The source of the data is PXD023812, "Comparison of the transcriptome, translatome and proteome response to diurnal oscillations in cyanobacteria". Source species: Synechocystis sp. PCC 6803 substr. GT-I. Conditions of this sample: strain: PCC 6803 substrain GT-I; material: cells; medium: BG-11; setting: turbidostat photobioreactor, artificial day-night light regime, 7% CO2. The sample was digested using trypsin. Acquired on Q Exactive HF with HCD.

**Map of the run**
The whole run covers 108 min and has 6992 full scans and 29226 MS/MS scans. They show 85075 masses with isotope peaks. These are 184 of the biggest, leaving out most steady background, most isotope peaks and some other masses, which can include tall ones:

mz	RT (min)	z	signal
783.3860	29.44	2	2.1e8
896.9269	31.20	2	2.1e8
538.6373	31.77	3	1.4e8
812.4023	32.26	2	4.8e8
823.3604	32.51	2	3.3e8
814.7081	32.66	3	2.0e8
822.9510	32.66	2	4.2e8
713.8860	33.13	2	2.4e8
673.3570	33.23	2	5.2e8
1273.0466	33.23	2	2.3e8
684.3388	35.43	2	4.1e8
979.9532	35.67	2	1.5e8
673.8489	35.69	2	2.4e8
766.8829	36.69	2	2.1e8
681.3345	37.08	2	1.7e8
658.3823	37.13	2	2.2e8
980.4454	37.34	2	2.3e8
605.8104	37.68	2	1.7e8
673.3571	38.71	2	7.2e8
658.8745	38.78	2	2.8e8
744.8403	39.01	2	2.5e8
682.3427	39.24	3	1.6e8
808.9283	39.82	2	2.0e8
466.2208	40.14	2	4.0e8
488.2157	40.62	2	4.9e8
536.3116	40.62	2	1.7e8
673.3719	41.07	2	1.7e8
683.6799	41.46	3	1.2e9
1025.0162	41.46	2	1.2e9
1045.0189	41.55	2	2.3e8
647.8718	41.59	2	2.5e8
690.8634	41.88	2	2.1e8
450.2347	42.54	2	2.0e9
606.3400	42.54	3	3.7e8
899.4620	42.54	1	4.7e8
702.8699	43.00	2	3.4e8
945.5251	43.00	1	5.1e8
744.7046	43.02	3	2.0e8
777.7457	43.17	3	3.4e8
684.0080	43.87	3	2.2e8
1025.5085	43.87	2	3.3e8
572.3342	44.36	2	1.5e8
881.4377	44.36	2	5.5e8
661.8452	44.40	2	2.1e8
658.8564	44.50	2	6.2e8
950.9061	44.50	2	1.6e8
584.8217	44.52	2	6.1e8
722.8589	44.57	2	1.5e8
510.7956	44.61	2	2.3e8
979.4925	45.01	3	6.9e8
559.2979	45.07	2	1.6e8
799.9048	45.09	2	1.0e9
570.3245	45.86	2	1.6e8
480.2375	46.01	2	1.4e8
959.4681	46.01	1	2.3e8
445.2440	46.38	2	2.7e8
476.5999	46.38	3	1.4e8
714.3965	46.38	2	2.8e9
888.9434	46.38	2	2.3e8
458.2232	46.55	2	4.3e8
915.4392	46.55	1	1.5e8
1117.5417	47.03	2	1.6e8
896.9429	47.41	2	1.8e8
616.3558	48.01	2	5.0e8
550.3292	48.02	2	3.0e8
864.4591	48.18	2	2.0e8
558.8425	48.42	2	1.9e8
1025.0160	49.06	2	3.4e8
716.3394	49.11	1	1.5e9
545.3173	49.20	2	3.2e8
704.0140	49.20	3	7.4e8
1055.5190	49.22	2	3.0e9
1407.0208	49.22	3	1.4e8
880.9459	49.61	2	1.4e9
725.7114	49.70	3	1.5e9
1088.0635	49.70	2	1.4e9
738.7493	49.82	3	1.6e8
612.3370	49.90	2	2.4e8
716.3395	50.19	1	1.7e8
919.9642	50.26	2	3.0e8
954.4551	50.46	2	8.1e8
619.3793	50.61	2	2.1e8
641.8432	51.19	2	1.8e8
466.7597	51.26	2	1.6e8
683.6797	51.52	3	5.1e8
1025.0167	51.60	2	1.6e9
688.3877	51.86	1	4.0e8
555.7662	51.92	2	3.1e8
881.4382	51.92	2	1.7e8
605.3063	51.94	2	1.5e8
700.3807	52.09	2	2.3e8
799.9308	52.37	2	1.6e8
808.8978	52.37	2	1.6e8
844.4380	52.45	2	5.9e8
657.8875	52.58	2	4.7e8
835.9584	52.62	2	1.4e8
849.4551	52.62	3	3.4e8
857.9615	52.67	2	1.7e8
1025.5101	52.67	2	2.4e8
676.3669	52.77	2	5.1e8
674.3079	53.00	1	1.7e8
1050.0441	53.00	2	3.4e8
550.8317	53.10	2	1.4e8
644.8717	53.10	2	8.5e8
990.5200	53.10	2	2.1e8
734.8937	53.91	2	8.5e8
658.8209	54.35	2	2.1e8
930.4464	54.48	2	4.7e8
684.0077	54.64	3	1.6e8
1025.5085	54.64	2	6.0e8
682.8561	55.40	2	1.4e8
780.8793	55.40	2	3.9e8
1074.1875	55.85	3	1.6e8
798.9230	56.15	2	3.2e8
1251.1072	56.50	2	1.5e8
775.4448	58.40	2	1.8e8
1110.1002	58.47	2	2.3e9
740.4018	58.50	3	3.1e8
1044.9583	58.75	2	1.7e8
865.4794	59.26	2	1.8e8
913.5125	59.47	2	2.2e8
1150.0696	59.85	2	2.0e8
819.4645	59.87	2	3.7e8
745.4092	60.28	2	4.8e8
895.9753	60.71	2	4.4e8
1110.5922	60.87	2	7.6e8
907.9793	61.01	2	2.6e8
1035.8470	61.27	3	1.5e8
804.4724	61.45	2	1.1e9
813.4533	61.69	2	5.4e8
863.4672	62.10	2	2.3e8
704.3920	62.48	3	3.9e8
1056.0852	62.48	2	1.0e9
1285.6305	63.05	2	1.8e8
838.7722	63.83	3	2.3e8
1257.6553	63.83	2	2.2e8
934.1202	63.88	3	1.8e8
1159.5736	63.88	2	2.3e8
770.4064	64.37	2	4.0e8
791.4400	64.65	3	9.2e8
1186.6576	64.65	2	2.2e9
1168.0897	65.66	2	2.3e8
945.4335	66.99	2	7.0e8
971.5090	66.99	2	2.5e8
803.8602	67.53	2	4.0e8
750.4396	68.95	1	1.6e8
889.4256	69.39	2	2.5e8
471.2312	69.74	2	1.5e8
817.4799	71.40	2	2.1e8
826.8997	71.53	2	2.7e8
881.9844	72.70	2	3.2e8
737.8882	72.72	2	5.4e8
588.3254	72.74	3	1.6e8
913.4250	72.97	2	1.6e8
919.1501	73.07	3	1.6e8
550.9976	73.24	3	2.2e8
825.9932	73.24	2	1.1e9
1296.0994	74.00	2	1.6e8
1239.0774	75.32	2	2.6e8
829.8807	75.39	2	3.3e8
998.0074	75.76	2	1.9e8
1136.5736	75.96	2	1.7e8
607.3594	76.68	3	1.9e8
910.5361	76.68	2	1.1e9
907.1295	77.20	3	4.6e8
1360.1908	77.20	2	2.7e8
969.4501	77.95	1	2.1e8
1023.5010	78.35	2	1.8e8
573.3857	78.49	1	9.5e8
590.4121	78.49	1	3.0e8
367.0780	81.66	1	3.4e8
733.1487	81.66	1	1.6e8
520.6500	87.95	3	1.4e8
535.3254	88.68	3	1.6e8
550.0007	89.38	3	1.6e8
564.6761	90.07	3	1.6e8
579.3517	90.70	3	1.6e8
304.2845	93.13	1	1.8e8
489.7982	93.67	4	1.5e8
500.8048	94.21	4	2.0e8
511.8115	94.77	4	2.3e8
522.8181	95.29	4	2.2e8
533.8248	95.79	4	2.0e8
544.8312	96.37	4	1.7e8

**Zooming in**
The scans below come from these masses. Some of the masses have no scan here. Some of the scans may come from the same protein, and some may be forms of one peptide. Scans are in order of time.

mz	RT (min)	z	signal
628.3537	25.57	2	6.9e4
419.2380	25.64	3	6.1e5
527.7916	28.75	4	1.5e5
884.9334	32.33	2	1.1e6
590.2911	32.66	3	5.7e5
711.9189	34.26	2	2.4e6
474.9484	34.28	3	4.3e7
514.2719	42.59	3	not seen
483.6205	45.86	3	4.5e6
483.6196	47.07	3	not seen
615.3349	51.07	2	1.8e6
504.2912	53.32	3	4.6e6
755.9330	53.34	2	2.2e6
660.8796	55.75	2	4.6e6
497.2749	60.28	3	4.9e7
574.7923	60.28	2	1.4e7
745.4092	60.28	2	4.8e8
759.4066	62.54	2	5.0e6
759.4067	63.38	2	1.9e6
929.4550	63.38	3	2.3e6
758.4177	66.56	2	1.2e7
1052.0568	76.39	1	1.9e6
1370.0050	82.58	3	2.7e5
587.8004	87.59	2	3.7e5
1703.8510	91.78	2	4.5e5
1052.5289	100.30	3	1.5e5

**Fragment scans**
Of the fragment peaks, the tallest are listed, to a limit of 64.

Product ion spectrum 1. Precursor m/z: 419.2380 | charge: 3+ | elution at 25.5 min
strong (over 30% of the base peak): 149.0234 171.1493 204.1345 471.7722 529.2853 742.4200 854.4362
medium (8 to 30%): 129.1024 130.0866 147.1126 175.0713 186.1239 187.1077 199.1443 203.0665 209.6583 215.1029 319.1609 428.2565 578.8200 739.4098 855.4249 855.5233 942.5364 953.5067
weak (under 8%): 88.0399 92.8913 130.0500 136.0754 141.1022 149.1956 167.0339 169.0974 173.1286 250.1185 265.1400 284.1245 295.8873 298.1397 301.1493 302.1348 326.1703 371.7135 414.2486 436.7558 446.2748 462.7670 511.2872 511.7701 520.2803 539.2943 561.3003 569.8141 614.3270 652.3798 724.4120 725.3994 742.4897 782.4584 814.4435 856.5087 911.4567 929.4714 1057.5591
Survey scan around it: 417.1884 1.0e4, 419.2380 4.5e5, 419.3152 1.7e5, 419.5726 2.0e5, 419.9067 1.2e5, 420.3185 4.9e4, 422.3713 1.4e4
Candidate: VVDSLGRPIDGK (99%)
Assignments:
y(1)	147.11
y(2)	204.13
y(3)	319.16
y(7)	742.42
y(7) 2+	371.71
y(8) 2+	428.26
y(9)	942.54
y(9) 2+	471.77
y(10)	1057.56
y(10) 2+	529.29
y(11) 2+	578.82
b(2)	199.14
y(1)-H2O	129.10
y(1)-NH3	130.09
y(2)-H2O	186.12
y(2)-NH3	187.11
y(3)-H2O	301.15
y(3)-NH3	302.13
y(5)-H2O	511.29
y(7)-H2O	724.41
y(7)-NH3	725.40
y(9)-H2O 2+	462.77
y(10)-H2O 2+	520.28
y(11)-H2O 2+	569.81
a(2)	171.15
internal DS-CO	175.07
internal DS	203.07
internal VD	215.10
internal PID	326.17
internal SLGR	414.25
imm D	88.04

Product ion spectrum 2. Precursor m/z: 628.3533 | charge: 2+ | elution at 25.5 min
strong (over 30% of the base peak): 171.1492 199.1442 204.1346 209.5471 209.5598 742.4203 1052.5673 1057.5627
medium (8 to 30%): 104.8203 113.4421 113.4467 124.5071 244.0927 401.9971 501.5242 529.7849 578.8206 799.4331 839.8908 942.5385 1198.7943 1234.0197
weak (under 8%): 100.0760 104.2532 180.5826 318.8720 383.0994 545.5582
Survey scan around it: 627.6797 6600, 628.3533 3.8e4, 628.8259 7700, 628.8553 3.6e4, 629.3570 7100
Same neutral mass as scan 1, in a different charge state and at about the same time. Recurring here: that scan's b(2), y(2), y(7), y(9), y(10) and y(11) 2+.
Candidate: VVDSLGRPIDGK (90%)
Assignments:
y(2)	204.13
y(7)	742.42
y(9)	942.54
y(10)	1057.56
y(11) 2+	578.82
b(2)	199.14
b(10)	1052.57
a(2)	171.15

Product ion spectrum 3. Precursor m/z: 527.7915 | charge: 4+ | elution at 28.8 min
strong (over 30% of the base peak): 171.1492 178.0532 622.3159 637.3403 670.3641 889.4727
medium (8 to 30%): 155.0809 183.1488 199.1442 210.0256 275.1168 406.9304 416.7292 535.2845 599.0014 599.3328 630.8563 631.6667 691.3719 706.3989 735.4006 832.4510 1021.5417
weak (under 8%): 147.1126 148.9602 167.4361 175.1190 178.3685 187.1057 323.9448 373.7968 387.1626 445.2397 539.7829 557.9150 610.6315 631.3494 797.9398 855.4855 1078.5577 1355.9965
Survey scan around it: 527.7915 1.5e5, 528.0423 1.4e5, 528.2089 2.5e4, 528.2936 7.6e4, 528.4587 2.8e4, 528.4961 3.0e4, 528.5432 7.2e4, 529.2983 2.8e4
Candidate: VVDSLGRPID(-h2o)GKGPISSTATR (80%); else something else (20%)
Assignments:
y(1)	175.12
y(5)	535.28
y(6)	622.32
y(7)	735.40
y(8)	832.45
y(8) 2+	416.73
y(9)	889.47
y(9) 2+	445.24
y(14) 2+	691.37
y(16) 2+	797.94
y(18) 3+	599.00
y(19) 3+	637.34
y(20) 3+	670.36
b(2)	199.14
a(2)	171.15
internal GP	155.08

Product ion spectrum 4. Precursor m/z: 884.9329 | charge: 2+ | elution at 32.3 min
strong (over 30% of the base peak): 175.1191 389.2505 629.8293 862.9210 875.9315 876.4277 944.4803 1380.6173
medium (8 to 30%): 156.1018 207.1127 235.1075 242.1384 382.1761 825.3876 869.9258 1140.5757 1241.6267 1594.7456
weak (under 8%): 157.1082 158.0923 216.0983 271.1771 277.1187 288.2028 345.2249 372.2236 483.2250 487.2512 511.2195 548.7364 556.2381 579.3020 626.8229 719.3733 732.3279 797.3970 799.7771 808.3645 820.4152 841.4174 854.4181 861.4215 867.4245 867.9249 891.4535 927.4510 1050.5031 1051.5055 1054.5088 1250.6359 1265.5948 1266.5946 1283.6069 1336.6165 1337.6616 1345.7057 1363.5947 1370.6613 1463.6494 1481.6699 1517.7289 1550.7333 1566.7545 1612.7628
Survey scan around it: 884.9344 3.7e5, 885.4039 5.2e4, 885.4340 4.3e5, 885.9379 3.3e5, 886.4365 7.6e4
Candidate: SFFETGRPQSQDTLR (99%)
Assignments:
y(1)	175.12
y(2)	288.20
y(3)	389.25
y(6)	719.37
y(8)	944.48
y(10) 2+	579.30
y(11) 2+	629.83
y(14) 2+	841.42
b(2)	235.11
b(3)	382.18
b(4)	511.22
b(7)	825.39
b(9)	1050.50
b(11)	1265.59
b(12)	1380.62
b(13)	1481.67
b(14)	1594.75
y(1)-H2O	157.11
y(1)-NH3	158.09
y(2)-NH3	271.18
y(3)-NH3	372.22
y(4)-NH3	487.25
y(8)-NH3	927.45
y(10)-NH3	1140.58
y(11)-NH3	1241.63
y(12)-NH3	1370.66
y(13)-NH3	1517.73
b(7)-NH3	808.36
b(12)-NH3	1363.59
b(13)-H2O	1463.65
b(13)-H2O 2+	732.33
a(2)	207.11
a(4)	483.23
a(7)	797.40
a(14)	1566.75
precursor-H2O 2+	875.93
precursor-NH3 2+	876.43
internal QS	216.10
internal FE	277.12
internal PQSQD	556.24
b(9) 13C	1051.51
b(11) 13C	1266.59

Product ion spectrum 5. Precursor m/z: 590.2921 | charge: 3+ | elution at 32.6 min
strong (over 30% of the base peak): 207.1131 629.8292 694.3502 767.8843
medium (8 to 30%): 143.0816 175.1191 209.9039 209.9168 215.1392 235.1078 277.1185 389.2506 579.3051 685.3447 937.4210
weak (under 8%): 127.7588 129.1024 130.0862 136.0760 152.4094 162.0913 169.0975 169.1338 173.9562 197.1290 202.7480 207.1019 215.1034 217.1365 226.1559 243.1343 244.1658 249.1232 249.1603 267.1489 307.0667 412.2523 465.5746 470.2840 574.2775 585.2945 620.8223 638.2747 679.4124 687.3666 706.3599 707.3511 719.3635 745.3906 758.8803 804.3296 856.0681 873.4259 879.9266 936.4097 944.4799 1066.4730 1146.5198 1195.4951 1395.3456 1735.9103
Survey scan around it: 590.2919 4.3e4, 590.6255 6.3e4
Same neutral mass as scan 4, at another charge and at about the same time. Shared peaks include scan 4's b(2), y(1), y(3), y(6), y(8), y(10) 2+ and y(11) 2+.
Candidate: SFFETGRPQSQDTLR (99%)
Assignments:
y(1)	175.12
y(3)	389.25
y(6)	719.36
y(8)	944.48
y(10) 2+	579.31
y(11) 2+	629.83
y(12) 2+	694.35
y(13) 2+	767.88
b(2)	235.11
y(11)-H2O 2+	620.82
y(12)-H2O 2+	685.34
y(13)-H2O 2+	758.88
a(2)	207.11
internal TL-H2O	197.13
internal TL	215.14
internal FE-CO	249.12
internal FE	277.12

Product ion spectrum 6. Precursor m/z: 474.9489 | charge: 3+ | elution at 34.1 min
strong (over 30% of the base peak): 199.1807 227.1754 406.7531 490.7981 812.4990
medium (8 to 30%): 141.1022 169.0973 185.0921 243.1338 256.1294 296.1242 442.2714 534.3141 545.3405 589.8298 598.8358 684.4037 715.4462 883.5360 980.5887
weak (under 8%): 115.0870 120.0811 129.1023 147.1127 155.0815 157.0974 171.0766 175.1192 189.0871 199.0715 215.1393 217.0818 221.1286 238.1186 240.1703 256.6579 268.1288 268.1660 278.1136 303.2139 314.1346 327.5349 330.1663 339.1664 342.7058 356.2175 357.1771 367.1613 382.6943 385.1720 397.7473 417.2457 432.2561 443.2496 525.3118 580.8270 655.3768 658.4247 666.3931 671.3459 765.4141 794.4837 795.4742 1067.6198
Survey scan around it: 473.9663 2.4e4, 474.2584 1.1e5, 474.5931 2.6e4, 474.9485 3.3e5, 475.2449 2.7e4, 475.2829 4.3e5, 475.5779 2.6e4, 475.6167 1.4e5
Candidate: LLESPAPGIIERK (99%)
Assignments:
y(1)	147.11
y(2)	303.21
y(3)	432.26
y(4)	545.34
y(5)	658.42
y(6)	715.45
y(7)	812.50
y(7) 2+	406.75
y(8)	883.54
y(8) 2+	442.27
y(9)	980.59
y(9) 2+	490.80
y(10)	1067.62
y(10) 2+	534.31
y(11) 2+	598.84
y(12) 2+	655.38
b(2)	227.18
b(3)	356.22
b(4)	443.25
b(8)	765.41
y(1)-H2O	129.10
y(7)-H2O	794.48
y(7)-NH3	795.47
y(7)-H2O 2+	397.75
y(10)-H2O 2+	525.31
y(11)-H2O 2+	589.83
a(2)	199.18
internal PA-CO	141.10
internal PG	155.08
internal SP-CO	157.10
internal PA	169.10
internal SP	185.09
internal ES-CO	189.09
internal ES-H2O	199.07
internal LE-CO	215.14
internal ES	217.08
internal SPA-H2O	238.12
internal LE	243.13
internal SPA	256.13
internal PGI	268.17
internal ESP-H2O	296.12
internal ESP	314.13
internal LES	330.17
internal ESPA	385.17
internal PGIIER	666.39

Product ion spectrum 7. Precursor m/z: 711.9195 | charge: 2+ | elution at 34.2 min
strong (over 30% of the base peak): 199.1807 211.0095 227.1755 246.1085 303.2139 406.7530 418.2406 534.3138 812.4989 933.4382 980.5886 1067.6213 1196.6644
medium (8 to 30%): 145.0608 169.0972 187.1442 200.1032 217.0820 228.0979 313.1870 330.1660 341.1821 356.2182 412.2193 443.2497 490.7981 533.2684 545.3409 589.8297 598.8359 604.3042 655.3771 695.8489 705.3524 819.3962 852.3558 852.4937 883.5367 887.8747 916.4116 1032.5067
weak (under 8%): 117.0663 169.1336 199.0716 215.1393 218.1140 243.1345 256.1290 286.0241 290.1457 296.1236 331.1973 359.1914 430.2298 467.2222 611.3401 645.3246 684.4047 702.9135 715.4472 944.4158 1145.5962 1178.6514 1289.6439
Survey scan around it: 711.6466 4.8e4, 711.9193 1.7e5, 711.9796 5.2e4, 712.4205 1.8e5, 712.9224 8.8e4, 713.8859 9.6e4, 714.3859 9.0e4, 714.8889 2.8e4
The same neutral mass as scan 6, in a different charge state and at about the same time. Shared peaks include scan 6's y(7) 2+, y(8), y(9), y(9) 2+, y(10), y(10) 2+, y(11) 2+ and y(12) 2+.
Candidate: LLESPAPGIIERK (99%)
Assignments:
y(2)	303.21
y(4)	545.34
y(6)	715.45
y(7)	812.50
y(7) 2+	406.75
y(8)	883.54
y(9)	980.59
y(9) 2+	490.80
y(10)	1067.62
y(10) 2+	534.31
y(11)	1196.66
y(11) 2+	598.84
y(12) 2+	655.38
b(2)	227.18
b(3)	356.22
b(4)	443.25
b(6)	611.34
y(11)-H2O	1178.65
y(11)-H2O 2+	589.83
a(2)	199.18
precursor-H2O 2+	702.91
internal PA	169.10
internal ES-H2O	199.07
internal LE-CO	215.14
internal ES	217.08
internal LE	243.13
internal SPA	256.13
internal LES	330.17

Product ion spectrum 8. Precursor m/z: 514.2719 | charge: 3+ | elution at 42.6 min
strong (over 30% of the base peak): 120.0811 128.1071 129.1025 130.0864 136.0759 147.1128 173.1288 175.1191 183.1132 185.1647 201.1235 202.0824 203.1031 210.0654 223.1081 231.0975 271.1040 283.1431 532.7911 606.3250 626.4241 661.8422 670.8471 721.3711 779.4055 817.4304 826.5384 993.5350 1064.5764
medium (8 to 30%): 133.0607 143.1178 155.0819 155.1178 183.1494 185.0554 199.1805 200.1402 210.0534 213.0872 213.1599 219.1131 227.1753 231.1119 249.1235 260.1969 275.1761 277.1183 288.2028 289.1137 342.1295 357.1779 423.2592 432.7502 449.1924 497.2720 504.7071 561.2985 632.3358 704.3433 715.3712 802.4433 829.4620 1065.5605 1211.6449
Candidate: VTEFAQ(deam)GLRDYLK (99%)
Assignments:
y(1)	147.11
y(2)	260.20
y(3)	423.26
y(7) 2+	432.75
y(8)	993.54
y(8) 2+	497.27
y(9)	1064.58
y(9) 2+	532.79
y(10)	1211.64
y(10) 2+	606.33
y(11) 2+	670.85
y(12) 2+	721.37
b(2)	201.12
y(1)-H2O	129.10
y(1)-NH3	130.09
y(11)-H2O 2+	661.84
b(2)-H2O	183.11
a(2)	173.13
internal TE-CO	203.10
internal TE-H2O	213.09
internal FA	219.11
internal TE	231.10
internal EF-CO	249.12
internal EF	277.12
imm F	120.08
imm Y	136.08

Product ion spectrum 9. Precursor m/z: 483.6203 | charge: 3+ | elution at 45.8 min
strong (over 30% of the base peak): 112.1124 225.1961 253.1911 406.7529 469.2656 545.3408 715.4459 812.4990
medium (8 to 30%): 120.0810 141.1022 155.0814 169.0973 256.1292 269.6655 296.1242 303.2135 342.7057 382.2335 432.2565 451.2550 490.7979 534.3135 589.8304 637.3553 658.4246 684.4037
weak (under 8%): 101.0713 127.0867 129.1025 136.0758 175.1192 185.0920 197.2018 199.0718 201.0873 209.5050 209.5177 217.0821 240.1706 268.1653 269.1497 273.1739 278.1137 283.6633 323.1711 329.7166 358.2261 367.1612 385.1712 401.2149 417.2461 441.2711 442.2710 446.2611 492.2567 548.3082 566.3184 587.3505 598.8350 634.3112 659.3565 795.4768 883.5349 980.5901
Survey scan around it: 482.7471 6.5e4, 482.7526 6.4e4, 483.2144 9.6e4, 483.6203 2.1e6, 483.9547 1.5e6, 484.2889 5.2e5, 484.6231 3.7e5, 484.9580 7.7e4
Against scan 6, the neutral mass is about 26.01 Da heavier. Shared peaks include that scan's y(7), y(7) 2+, y(8), y(8) 2+, y(9), y(9) 2+, y(10) 2+ and y(11) 2+. Moved by the same mass: scan 6's b(2) to 253.19, b(3) to 382.23, b(4) to 469.27.
Candidate: (+26)-LLESPAPGIIERK (90%)
Assignments:
y(2)	303.21
y(3)	432.26
y(4)	545.34
y(4) 2+	273.17
y(5)	658.42
y(5) 2+	329.72
y(6)	715.45
y(6) 2+	358.23
y(7)	812.50
y(7) 2+	406.75
y(8)	883.53
y(8) 2+	442.27
y(9)	980.59
y(9) 2+	490.80
y(10) 2+	534.31
y(11) 2+	598.84
b(2)	253.19
b(3)	382.23
b(4)	469.27
b(5)	566.32
b(6)	637.36
y(1)-H2O	129.10
y(7)-NH3	795.48
y(11)-H2O 2+	589.83
b(4)-H2O	451.26
b(5)-H2O	548.31
a(1)	112.11
a(2)	225.20
a(4)	441.27
internal PG-CO	127.09
internal PA-CO	141.10
internal PG	155.08
internal PA	169.10
internal SP	185.09
internal ES-H2O	199.07
internal ES	217.08
internal SPA	256.13
internal PGI	268.17
internal PAPG	323.17
internal ESPA	385.17

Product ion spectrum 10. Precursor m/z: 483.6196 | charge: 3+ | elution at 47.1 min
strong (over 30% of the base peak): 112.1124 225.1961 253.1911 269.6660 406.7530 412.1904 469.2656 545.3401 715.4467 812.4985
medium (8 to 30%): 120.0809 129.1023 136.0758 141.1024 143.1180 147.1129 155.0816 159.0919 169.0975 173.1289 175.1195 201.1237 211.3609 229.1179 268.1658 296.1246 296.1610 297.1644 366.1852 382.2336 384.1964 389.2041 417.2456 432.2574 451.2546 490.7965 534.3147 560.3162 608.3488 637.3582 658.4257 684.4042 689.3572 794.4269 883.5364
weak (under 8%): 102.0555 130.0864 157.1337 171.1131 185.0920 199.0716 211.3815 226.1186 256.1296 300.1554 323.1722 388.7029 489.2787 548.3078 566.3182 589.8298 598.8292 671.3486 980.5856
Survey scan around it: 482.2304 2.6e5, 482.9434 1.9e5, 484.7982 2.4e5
The same precursor as scan 9. Shared peaks include scan 9's y(6), y(7), y(7) 2+, y(8), y(9), y(9) 2+, y(10) 2+ and y(11) 2+.
Candidate: (+26)-LLESPAPGIIERK (90%)
Assignments:
y(1)	147.11
y(3)	432.26
y(4)	545.34
y(5)	658.43
y(6)	715.45
y(7)	812.50
y(7) 2+	406.75
y(8)	883.54
y(9)	980.59
y(9) 2+	490.80
y(10) 2+	534.31
y(11) 2+	598.83
b(2)	253.19
b(3)	382.23
b(4)	469.27
b(5)	566.32
b(6)	637.36
y(1)-H2O	129.10
y(1)-NH3	130.09
y(11)-H2O 2+	589.83
b(4)-H2O	451.25
b(5)-H2O	548.31
a(1)	112.11
a(2)	225.20
internal PA-CO	141.10
internal GI-CO	143.12
internal PG	155.08
internal PA	169.10
internal GI	171.11
internal SP	185.09
internal APG	226.12
internal SPA	256.13
internal PGI	268.17
internal PAPG	323.17
imm E	102.06

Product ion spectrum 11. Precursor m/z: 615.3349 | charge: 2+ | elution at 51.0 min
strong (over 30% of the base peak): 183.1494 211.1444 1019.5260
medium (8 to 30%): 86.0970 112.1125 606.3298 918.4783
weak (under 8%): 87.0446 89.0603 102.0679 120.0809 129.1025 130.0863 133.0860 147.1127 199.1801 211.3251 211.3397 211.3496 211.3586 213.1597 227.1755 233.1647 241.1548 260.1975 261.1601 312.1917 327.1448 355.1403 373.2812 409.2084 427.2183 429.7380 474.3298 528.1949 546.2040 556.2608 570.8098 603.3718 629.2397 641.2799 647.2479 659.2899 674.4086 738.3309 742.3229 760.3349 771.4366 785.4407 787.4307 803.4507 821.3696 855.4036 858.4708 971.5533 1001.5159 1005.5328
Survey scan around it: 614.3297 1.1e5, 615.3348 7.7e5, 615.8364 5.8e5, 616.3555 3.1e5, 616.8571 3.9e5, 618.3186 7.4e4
Candidate: (+26)-ALTDEAETLLK (75%); else something else (25%)
Assignments:
y(1)	147.11
y(2)	260.20
y(3)	373.28
y(4)	474.33
y(5)	603.37
y(6)	674.41
y(7)	803.45
y(8)	918.48
y(9)	1019.53
b(2)	211.14
b(3)	312.19
b(4)	427.22
b(5)	556.26
y(1)-H2O	129.10
y(1)-NH3	130.09
y(7)-H2O	785.44
y(9)-H2O	1001.52
b(4)-H2O	409.21
b(7)-H2O	738.33
a(2)	183.15
precursor-H2O 2+	606.33
internal LL-CO	199.18
internal LL	227.18
imm L/I	86.10

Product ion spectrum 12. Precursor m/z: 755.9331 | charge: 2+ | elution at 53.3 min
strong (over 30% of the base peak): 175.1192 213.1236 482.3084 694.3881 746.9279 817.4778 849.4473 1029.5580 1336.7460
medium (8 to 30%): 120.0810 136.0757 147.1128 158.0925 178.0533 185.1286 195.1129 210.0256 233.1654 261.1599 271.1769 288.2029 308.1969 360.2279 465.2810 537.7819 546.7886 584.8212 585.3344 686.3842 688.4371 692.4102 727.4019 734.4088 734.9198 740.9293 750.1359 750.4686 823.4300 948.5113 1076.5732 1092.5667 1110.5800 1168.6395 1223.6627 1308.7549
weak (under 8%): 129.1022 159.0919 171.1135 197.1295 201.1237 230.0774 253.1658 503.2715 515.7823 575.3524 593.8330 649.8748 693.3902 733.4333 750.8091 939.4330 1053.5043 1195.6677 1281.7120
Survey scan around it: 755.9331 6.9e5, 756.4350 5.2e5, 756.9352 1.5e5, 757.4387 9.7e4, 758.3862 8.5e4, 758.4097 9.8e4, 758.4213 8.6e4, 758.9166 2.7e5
Candidate: (+26)-VSIRPDEISSIIR (85%); else something else (15%)
Assignments:
y(1)	175.12
y(2)	288.20
y(5)	575.35
y(6)	688.44
y(7)	817.48
y(9)	1029.56
y(11) 2+	649.87
y(12) 2+	693.39
b(2)	213.12
b(4)	482.31
b(6)	694.39
b(7)	823.43
b(10)	1110.58
b(11)	1223.66
b(12)	1336.75
y(1)-NH3	158.09
y(2)-NH3	271.18
y(10)-NH3	1168.64
y(10)-NH3 2+	584.82
y(11)-NH3	1281.71
b(2)-H2O	195.11
b(3)-H2O	308.20
b(4)-NH3	465.28
b(9)-H2O 2+	503.27
b(10)-H2O	1092.57
b(10)-H2O 2+	546.79
a(2)	185.13
a(11)	1195.67
a(12)	1308.75
precursor-H2O 2+	746.93
internal SI	201.12

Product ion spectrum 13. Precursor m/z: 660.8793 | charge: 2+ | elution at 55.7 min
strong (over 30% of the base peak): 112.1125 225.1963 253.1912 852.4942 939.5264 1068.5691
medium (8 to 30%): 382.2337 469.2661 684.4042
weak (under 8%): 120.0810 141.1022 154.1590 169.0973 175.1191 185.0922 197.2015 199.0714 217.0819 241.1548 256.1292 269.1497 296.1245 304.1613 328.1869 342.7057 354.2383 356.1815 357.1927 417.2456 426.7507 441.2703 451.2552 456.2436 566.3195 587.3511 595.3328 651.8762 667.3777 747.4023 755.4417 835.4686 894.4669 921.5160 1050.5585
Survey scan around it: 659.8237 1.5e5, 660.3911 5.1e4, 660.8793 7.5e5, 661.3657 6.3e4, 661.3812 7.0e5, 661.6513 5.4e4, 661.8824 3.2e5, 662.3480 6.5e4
Relative to scan 10, the neutral mass is about 128.09 Da lighter. The peaks in common include that scan's b(2), b(3), b(4) and b(5). Moved by the same mass, divided by the ion's charge: scan 10's y(3) to 304.16 (y(2) here), y(4) to 417.25 (y(3) here), y(6) to 587.35 (y(5) here), y(7) to 684.40 (y(6) here), y(7) 2+ to 342.71 (y(6) 2+ here).
Candidate: (+26)-LLESPAPGIIER (85%); else something else (15%)
Assignments:
y(1)	175.12
y(2)	304.16
y(3)	417.25
y(5)	587.35
y(6)	684.40
y(6) 2+	342.71
y(7)	755.44
y(8)	852.49
y(8) 2+	426.75
y(9)	939.53
y(10)	1068.57
b(2)	253.19
b(3)	382.23
b(4)	469.27
b(5)	566.32
y(6)-NH3	667.38
y(8)-NH3	835.47
y(9)-H2O	921.52
y(10)-H2O	1050.56
b(4)-H2O	451.26
a(1)	112.11
a(2)	225.20
a(3)	354.24
a(4)	441.27
precursor-H2O 2+	651.88
internal PA-CO	141.10
internal PA	169.10
internal SP	185.09
internal ES-H2O	199.07
internal ES	217.08
internal SPA	256.13

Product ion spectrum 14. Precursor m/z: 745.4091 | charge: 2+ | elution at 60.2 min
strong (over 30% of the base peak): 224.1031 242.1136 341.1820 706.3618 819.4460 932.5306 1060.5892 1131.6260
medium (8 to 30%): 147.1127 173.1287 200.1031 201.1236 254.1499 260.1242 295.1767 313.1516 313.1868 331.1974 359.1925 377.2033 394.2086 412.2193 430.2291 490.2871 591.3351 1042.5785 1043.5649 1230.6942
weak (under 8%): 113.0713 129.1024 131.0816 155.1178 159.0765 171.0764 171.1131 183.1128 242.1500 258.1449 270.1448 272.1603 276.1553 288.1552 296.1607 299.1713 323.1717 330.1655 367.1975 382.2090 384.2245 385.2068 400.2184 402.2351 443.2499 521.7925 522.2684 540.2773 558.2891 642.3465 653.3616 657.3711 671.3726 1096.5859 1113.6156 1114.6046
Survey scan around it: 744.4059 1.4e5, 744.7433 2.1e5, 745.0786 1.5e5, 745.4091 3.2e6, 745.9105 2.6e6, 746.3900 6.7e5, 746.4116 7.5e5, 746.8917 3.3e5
Candidate: ASTVAQIIDTLTEK (99%)
Assignments:
y(1)	147.11
y(2)	276.16
y(3)	377.20
y(4)	490.29
y(5)	591.34
y(6)	706.36
y(7)	819.45
y(8)	932.53
y(9)	1060.59
y(10)	1131.63
y(11)	1230.69
b(2)	159.08
b(3)	260.12
b(4)	359.19
b(5)	430.23
b(6)	558.29
b(7)	671.37
b(11)	1113.62
y(1)-H2O	129.10
y(2)-H2O	258.14
y(9)-H2O	1042.58
y(9)-NH3	1043.56
y(9)-H2O 2+	521.79
y(10)-NH3	1114.60
y(12)-H2O 2+	657.37
b(3)-H2O	242.11
b(4)-H2O	341.18
b(5)-H2O	412.22
b(6)-H2O	540.28
b(7)-H2O	653.36
b(11)-NH3	1096.59
a(2)	131.08
a(4)	331.20
a(5)	402.24
internal VA	171.11
internal TV-CO	173.13
internal TV-H2O	183.11
internal AQ	200.10
internal TV	201.12
internal QI	242.15
internal TVA-H2O	254.15
internal STV-H2O	270.14
internal TVA	272.16
internal STV	288.16
internal VAQ	299.17
internal AQI	313.19
internal IDT	330.17
internal TVAQ	400.22
internal IIDT	443.25

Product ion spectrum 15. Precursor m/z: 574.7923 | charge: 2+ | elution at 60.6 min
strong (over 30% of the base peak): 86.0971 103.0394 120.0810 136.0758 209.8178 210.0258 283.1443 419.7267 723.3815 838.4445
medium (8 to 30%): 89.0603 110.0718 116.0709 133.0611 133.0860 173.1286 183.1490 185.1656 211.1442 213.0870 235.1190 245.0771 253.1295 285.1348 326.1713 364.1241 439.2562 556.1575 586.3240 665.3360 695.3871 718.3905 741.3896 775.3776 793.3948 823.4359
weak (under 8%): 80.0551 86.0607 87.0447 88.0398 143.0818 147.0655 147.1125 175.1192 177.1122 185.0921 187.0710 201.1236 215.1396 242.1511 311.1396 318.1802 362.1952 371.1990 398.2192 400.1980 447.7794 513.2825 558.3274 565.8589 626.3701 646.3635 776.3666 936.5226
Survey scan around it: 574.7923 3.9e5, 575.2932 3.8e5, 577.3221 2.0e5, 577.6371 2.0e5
Candidate: FYPDLLFHP (99%)
Assignments:
y(1)	116.07
y(2)	253.13
y(3)	400.20
y(4)	513.28
y(5)	626.37
y(6)	741.39
y(6) 2+	371.20
y(7)	838.44
y(7) 2+	419.73
b(2)	311.14
y(2)-H2O	235.12
y(6)-H2O	723.38
y(6)-H2O 2+	362.20
a(2)	283.14
internal PD-CO	185.09
internal PD	213.09
internal FH	285.13
internal PDL	326.17
internal LFH	398.22
internal PDLL	439.26
internal PDLLF	586.32
imm L/I	86.10
imm D	88.04
imm H	110.07
imm F	120.08
imm Y	136.08

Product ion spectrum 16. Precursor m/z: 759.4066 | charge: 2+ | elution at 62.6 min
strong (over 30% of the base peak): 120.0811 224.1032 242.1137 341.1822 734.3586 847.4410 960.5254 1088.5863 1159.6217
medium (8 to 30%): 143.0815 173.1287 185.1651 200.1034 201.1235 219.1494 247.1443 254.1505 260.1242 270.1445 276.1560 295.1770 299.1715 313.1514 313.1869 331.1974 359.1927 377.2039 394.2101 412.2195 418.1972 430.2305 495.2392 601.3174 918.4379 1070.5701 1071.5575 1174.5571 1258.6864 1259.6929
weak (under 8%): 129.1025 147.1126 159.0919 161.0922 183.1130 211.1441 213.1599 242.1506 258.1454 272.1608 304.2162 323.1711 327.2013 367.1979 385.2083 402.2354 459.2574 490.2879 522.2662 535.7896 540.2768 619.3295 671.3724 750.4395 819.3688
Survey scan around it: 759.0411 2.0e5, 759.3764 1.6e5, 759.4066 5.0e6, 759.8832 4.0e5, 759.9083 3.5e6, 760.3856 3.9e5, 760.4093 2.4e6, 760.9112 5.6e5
Compared with scan 14, this peptide measures about 28.00 Da heavier. Recurring here: scan 14's b(3), b(4), b(5), b(7), y(1), y(2), y(3) and y(4). Shifted by that mass: scan 14's y(5) to 619.33, y(6) to 734.36, y(7) to 847.44, y(8) to 960.53, y(9) to 1088.59.
Candidate: ASTVAQIIDT(fo)LTEK (90%)
Assignments:
y(1)	147.11
y(2)	276.16
y(3)	377.20
y(4)	490.29
y(5)	619.33
y(6)	734.36
y(7)	847.44
y(8)	960.53
y(9)	1088.59
y(10)	1159.62
y(11)	1258.69
b(3)	260.12
b(4)	359.19
b(5)	430.23
b(7)	671.37
y(1)-H2O	129.10
y(2)-H2O	258.15
y(5)-H2O	601.32
y(9)-H2O	1070.57
y(9)-NH3	1071.56
y(9)-H2O 2+	535.79
b(3)-H2O	242.11
b(4)-H2O	341.18
b(5)-H2O	412.22
b(6)-H2O	540.28
a(4)	331.20
a(5)	402.24
internal TV-CO	173.13
internal TV-H2O	183.11
internal AQ	200.10
internal TV	201.12
internal QI	242.15
internal TVA-H2O	254.15
internal TVA	272.16
internal VAQ	299.17
internal AQI	313.19
y(11) 13C	1259.69

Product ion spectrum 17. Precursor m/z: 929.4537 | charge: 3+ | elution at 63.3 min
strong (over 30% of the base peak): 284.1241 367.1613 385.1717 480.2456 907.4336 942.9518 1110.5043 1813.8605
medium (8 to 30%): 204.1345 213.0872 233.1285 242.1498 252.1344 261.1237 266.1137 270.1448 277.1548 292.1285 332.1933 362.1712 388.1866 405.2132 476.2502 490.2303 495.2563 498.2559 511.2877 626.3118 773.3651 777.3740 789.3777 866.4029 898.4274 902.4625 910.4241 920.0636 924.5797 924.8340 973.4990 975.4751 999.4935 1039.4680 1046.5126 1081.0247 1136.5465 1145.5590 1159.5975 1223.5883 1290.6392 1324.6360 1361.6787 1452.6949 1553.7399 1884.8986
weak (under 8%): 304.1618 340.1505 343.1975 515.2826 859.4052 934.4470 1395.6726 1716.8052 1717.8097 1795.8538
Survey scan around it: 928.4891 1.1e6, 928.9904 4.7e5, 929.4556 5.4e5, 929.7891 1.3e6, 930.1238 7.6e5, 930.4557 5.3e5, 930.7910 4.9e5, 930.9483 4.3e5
Candidate: DPATLQYLAPYTGATLAEHFMYQGK (99%)
Assignments:
y(2)	204.13
y(3)	332.19
y(4)	495.26
y(6)	773.37
y(7)	910.42
y(8)	1039.47
y(9)	1110.50
y(10)	1223.59
y(11)	1324.64
y(12)	1395.67
y(13)	1452.69
y(14)	1553.74
y(14) 2+	777.37
y(15)	1716.81
y(16)	1813.86
y(16) 2+	907.43
y(17)	1884.90
y(17) 2+	942.95
y(18) 2+	999.49
b(2)	213.09
b(3)	284.12
b(4)	385.17
b(5)	498.26
b(6)	626.31
b(7)	789.38
b(8)	902.46
b(9)	973.50
b(20) 2+	1081.02
y(16)-H2O	1795.85
y(16)-H2O 2+	898.43
y(17)-NH3 2+	934.45
y(20)-NH3 2+	1136.55
b(3)-H2O	266.11
b(4)-H2O	367.16
b(5)-H2O	480.25
internal PY-CO	233.13
internal LQ	242.15
internal PAT-H2O	252.13
internal PY	261.12
internal PAT	270.14
internal YL	277.15
internal QY	292.13
internal TLQ	343.20
internal PYT	362.17
internal LQY	405.21
internal QYLA	476.25
internal PYTGA	490.23
internal PATLQ	511.29
y(15) 13C	1717.81

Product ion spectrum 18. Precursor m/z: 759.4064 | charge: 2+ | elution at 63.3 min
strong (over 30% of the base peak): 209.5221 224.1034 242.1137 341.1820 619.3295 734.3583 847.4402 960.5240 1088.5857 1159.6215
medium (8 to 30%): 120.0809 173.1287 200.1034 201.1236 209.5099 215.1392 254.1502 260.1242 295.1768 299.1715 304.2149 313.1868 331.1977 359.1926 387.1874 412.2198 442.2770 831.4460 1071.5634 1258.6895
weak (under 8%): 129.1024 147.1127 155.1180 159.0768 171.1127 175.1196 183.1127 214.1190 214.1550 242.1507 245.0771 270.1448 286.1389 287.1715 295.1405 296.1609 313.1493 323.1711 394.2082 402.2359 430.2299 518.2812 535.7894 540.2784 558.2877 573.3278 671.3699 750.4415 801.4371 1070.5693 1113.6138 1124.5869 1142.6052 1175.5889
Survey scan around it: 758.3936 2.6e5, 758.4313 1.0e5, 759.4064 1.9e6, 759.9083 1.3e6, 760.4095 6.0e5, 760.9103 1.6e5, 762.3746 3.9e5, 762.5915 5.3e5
The same precursor as scan 16. A modification may sit on another residue here, which would move the fragments between the two sites. The peaks in common include scan 16's y(1), y(5), y(6), y(7), y(8), y(9), y(10) and y(11).
Candidate: ASTVAQIIDTLT(fo)EK (65%); else something else (35%)
Assignments:
y(1)	147.11
y(4)	518.28
y(5)	619.33
y(6)	734.36
y(7)	847.44
y(8)	960.52
y(9)	1088.59
y(10)	1159.62
y(11)	1258.69
b(2)	159.08
b(3)	260.12
b(4)	359.19
b(5)	430.23
b(6)	558.29
b(7)	671.37
b(11)	1113.61
y(1)-H2O	129.10
y(3)-H2O	387.19
y(9)-H2O	1070.57
y(9)-NH3	1071.56
y(9)-H2O 2+	535.79
b(3)-H2O	242.11
b(4)-H2O	341.18
b(5)-H2O	412.22
b(6)-H2O	540.28
a(4)	331.20
a(5)	402.24
internal VA	171.11
internal TV-CO	173.13
internal TV-H2O	183.11
internal AQ	200.10
internal TV	201.12
internal QI-CO	214.16
internal TL	215.14
internal QI	242.15
internal VAQ	299.17
internal AQI	313.19

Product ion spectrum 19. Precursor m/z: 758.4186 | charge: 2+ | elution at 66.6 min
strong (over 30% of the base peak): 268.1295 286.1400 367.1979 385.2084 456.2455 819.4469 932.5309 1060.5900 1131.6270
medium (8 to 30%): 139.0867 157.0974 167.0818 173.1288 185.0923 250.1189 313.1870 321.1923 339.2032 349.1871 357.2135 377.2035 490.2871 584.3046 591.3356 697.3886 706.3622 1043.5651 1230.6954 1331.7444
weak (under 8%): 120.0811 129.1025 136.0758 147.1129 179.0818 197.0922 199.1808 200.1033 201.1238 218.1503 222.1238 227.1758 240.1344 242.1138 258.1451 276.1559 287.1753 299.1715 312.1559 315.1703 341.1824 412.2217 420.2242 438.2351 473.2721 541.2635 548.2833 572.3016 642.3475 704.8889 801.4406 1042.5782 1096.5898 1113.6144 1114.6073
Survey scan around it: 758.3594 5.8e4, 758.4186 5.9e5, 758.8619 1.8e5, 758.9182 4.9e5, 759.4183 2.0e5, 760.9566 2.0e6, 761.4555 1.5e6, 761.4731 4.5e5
Against scan 14, this peptide measures about 26.02 Da heavier. The peaks in common include that scan's y(4), y(5), y(6), y(7), y(8), y(9), y(10) and y(11). Moved by the same mass: scan 14's b(2) to 185.09, b(3) to 286.14, b(4) to 385.21, b(5) to 456.25, b(6) to 584.30.
Candidate: (+26)-ASTVAQIIDTLTEK (90%)
Assignments:
y(1)	147.11
y(2)	276.16
y(3)	377.20
y(4)	490.29
y(5)	591.34
y(6)	706.36
y(7)	819.45
y(8)	932.53
y(9)	1060.59
y(10)	1131.63
y(11)	1230.70
y(12)	1331.74
b(2)	185.09
b(3)	286.14
b(4)	385.21
b(5)	456.25
b(6)	584.30
b(7)	697.39
y(1)-H2O	129.10
y(7)-H2O	801.44
y(9)-H2O	1042.58
y(9)-NH3	1043.57
y(10)-H2O	1113.61
y(10)-NH3	1114.61
b(2)-H2O	167.08
b(3)-H2O	268.13
b(4)-H2O	367.20
b(5)-H2O	438.24
a(2)	157.10
a(3)	258.15
a(4)	357.21
internal TV-CO	173.13
internal II-CO	199.18
internal AQ	200.10
internal TV	201.12
internal II	227.18
internal VAQ	299.17
internal AQI	313.19

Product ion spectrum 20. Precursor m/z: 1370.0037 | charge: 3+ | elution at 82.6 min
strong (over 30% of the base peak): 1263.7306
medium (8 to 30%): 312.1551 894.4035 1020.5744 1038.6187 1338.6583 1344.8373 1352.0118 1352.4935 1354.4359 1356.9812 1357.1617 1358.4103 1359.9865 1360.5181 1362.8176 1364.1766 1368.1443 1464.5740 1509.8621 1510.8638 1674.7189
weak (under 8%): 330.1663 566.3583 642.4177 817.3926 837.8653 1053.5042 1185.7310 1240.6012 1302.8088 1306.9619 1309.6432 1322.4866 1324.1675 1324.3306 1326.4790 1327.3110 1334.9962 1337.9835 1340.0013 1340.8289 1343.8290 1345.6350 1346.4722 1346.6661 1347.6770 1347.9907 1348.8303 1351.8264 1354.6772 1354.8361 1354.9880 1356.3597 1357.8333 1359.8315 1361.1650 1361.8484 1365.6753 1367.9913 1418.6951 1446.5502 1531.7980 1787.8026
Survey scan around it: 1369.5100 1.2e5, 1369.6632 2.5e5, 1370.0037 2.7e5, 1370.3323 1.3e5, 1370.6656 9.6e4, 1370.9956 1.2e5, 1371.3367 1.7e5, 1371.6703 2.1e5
Candidate: none found

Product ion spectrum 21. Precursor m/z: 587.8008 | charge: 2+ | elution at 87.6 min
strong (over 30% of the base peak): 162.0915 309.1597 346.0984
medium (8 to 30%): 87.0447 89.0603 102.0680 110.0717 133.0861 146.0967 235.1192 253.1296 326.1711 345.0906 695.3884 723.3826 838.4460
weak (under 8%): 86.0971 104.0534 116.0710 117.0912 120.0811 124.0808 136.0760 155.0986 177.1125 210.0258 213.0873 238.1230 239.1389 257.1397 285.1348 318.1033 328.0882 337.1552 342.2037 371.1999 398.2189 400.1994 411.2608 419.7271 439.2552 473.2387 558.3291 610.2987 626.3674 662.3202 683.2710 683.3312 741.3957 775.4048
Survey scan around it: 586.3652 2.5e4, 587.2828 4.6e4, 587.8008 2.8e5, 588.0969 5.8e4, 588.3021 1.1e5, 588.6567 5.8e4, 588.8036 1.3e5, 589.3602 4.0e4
Relative to scan 15, the neutral mass is about 26.02 Da heavier. Shared peaks include scan 15's y(1), y(2), y(3), y(5), y(6), y(6) 2+, y(7) and y(7) 2+. Moved by the same mass: scan 15's b(2) to 337.16.
Candidate: (+26)-FYPDLLFHP (85%); else something else (15%)
Assignments:
y(1)	116.07
y(2)	253.13
y(3)	400.20
y(5)	626.37
y(6)	741.40
y(6) 2+	371.20
y(7)	838.45
y(7) 2+	419.73
b(2)	337.16
b(5)	662.32
b(6)	775.40
y(2)-H2O	235.12
y(6)-H2O	723.38
a(1)	146.10
a(2)	309.16
internal PD	213.09
internal FH-CO	257.14
internal FH	285.13
internal PDL	326.17
internal DLL	342.20
internal LFH	398.22
internal PDLL	439.26
imm L/I	86.10
imm H	110.07
imm F	120.08
imm Y	136.08

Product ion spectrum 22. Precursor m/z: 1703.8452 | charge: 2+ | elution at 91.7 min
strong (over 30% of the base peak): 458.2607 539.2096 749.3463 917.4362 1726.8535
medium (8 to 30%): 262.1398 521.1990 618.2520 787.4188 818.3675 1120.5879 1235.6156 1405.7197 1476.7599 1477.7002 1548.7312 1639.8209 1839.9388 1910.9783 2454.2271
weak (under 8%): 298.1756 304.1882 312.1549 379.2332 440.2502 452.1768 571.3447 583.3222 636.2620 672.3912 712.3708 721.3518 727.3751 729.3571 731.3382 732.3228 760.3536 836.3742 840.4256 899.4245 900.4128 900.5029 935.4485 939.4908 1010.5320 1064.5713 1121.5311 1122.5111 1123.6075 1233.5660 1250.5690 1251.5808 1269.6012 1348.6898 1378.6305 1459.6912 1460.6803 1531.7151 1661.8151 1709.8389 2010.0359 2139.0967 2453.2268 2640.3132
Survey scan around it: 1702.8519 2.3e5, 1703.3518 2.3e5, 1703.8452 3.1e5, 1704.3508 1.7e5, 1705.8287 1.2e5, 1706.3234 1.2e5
Candidate: QPENSPLSVWEQVAISYAGLN(deam)GYIDTIPVDK picked at isotope +2 (90%)
Assignments:
y(2)	262.14
y(4)	458.26
y(5)	571.34
y(6)	672.39
y(7)	787.42
y(8)	900.50
y(10)	1120.59
y(11)	1235.62
y(12)	1348.69
y(13)	1405.72
y(14)	1476.76
y(15)	1639.82
y(16)	1726.85
y(17)	1839.94
y(18)	1910.98
y(19)	2010.04
y(22)	2453.23
y(4)-H2O	440.25
y(16)-NH3	1709.84
b(4)-NH3	452.18
b(5)-NH3	539.21
b(6)-NH3	636.26
b(7)-NH3	749.35
b(8)-NH3	836.37
b(9)-NH3	935.45
b(10)-NH3	1121.53
b(11)-NH3	1250.57
b(12)-NH3	1378.63
b(13)-NH3	1477.70
b(14)-NH3	1548.73
b(15)-NH3	1661.82
internal SPL	298.18
internal PVD	312.15
internal PLSVW	583.32
internal PLSVWE	712.37
b(11)-NH3 13C	1251.58
y(22) 13C	2454.23

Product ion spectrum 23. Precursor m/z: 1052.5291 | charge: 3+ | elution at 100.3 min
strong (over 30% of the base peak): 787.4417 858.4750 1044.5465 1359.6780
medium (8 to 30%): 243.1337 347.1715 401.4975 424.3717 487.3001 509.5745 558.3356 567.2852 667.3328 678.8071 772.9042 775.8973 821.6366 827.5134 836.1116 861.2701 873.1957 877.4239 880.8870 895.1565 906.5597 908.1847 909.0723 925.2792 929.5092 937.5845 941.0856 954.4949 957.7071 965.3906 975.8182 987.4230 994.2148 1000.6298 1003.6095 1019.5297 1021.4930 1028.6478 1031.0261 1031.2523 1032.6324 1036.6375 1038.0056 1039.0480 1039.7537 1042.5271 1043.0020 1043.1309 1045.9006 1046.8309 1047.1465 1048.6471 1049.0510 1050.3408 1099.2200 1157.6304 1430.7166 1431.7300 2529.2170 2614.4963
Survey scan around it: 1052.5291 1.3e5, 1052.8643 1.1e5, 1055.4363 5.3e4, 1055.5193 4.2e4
Candidate: LELAQFAELEAFSQFASDLDAATQAQLAR picked at isotope +1 (90%)
Assignments:
y(4)	487.30
y(5)	558.34
y(7)	787.44
y(8)	858.48
y(9)	929.51
y(10)	1044.55
y(11)	1157.63
y(13)	1359.68
y(14)	1430.72
b(2)	243.13
b(13)-H2O	1431.73
internal AQF	347.17

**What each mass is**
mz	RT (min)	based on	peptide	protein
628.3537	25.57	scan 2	VVDSLGRPIDGK	atpA
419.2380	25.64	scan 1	VVDSLGRPIDGK	atpA
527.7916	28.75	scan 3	VVDSLGRPID(-h2o)GKGPISSTATR (uncertain)	atpA, if the peptide is right
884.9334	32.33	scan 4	SFFETGRPQSQDTLR	Sll1089 protein (P74251)
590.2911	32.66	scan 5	SFFETGRPQSQDTLR	Sll1089 protein (P74251)
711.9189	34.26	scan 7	LLESPAPGIIERK	atpA
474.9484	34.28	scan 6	LLESPAPGIIERK	atpA
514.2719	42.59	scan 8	VTEFAQ(deam)GLRDYLK	atpA
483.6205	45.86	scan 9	(+26)-LLESPAPGIIERK	atpA
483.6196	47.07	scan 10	(+26)-LLESPAPGIIERK	atpA
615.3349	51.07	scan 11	(+26)-ALTDEAETLLK (uncertain)	atpA, if the peptide is right
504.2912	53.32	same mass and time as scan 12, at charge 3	(+26)-VSIRPDEISSIIR	atpA
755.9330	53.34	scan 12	(+26)-VSIRPDEISSIIR	atpA
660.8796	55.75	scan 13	(+26)-LLESPAPGIIER	atpA
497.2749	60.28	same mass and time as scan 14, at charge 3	ASTVAQIIDTLTEK	atpA
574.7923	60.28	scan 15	FYPDLLFHP	psaJ
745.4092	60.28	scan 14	ASTVAQIIDTLTEK	atpA
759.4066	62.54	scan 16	ASTVAQIIDT(fo)LTEK	atpA
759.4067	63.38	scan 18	ASTVAQIIDTLT(fo)EK (uncertain)	atpA, if the peptide is right
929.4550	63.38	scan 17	DPATLQYLAPYTGATLAEHFMYQGK	atpA
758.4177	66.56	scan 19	(+26)-ASTVAQIIDTLTEK	atpA
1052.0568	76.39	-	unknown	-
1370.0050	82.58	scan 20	unknown	-
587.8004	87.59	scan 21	(+26)-FYPDLLFHP	psaJ
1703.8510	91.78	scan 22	QPENSPLSVWEQVAISYAGLN(deam)GYIDTIPVDK picked at isotope +2	atpA
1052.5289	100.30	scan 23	LELAQFAELEAFSQFASDLDAATQAQLAR picked at isotope +1	atpA

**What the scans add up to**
- Scans 1, 2, 6, 7, 8, 9, 10, 12, 13, 14, 16, 17, 19, 22 and 23: 9 peptides of ATP synthase subunit alpha (atpA, P27179). These scans cover residues 2-14, 108-119, 129-141, 203-216, 231-255, 385-413 and 423-466 of its 503 residues. Scans 3, 11 and 18 may belong here too.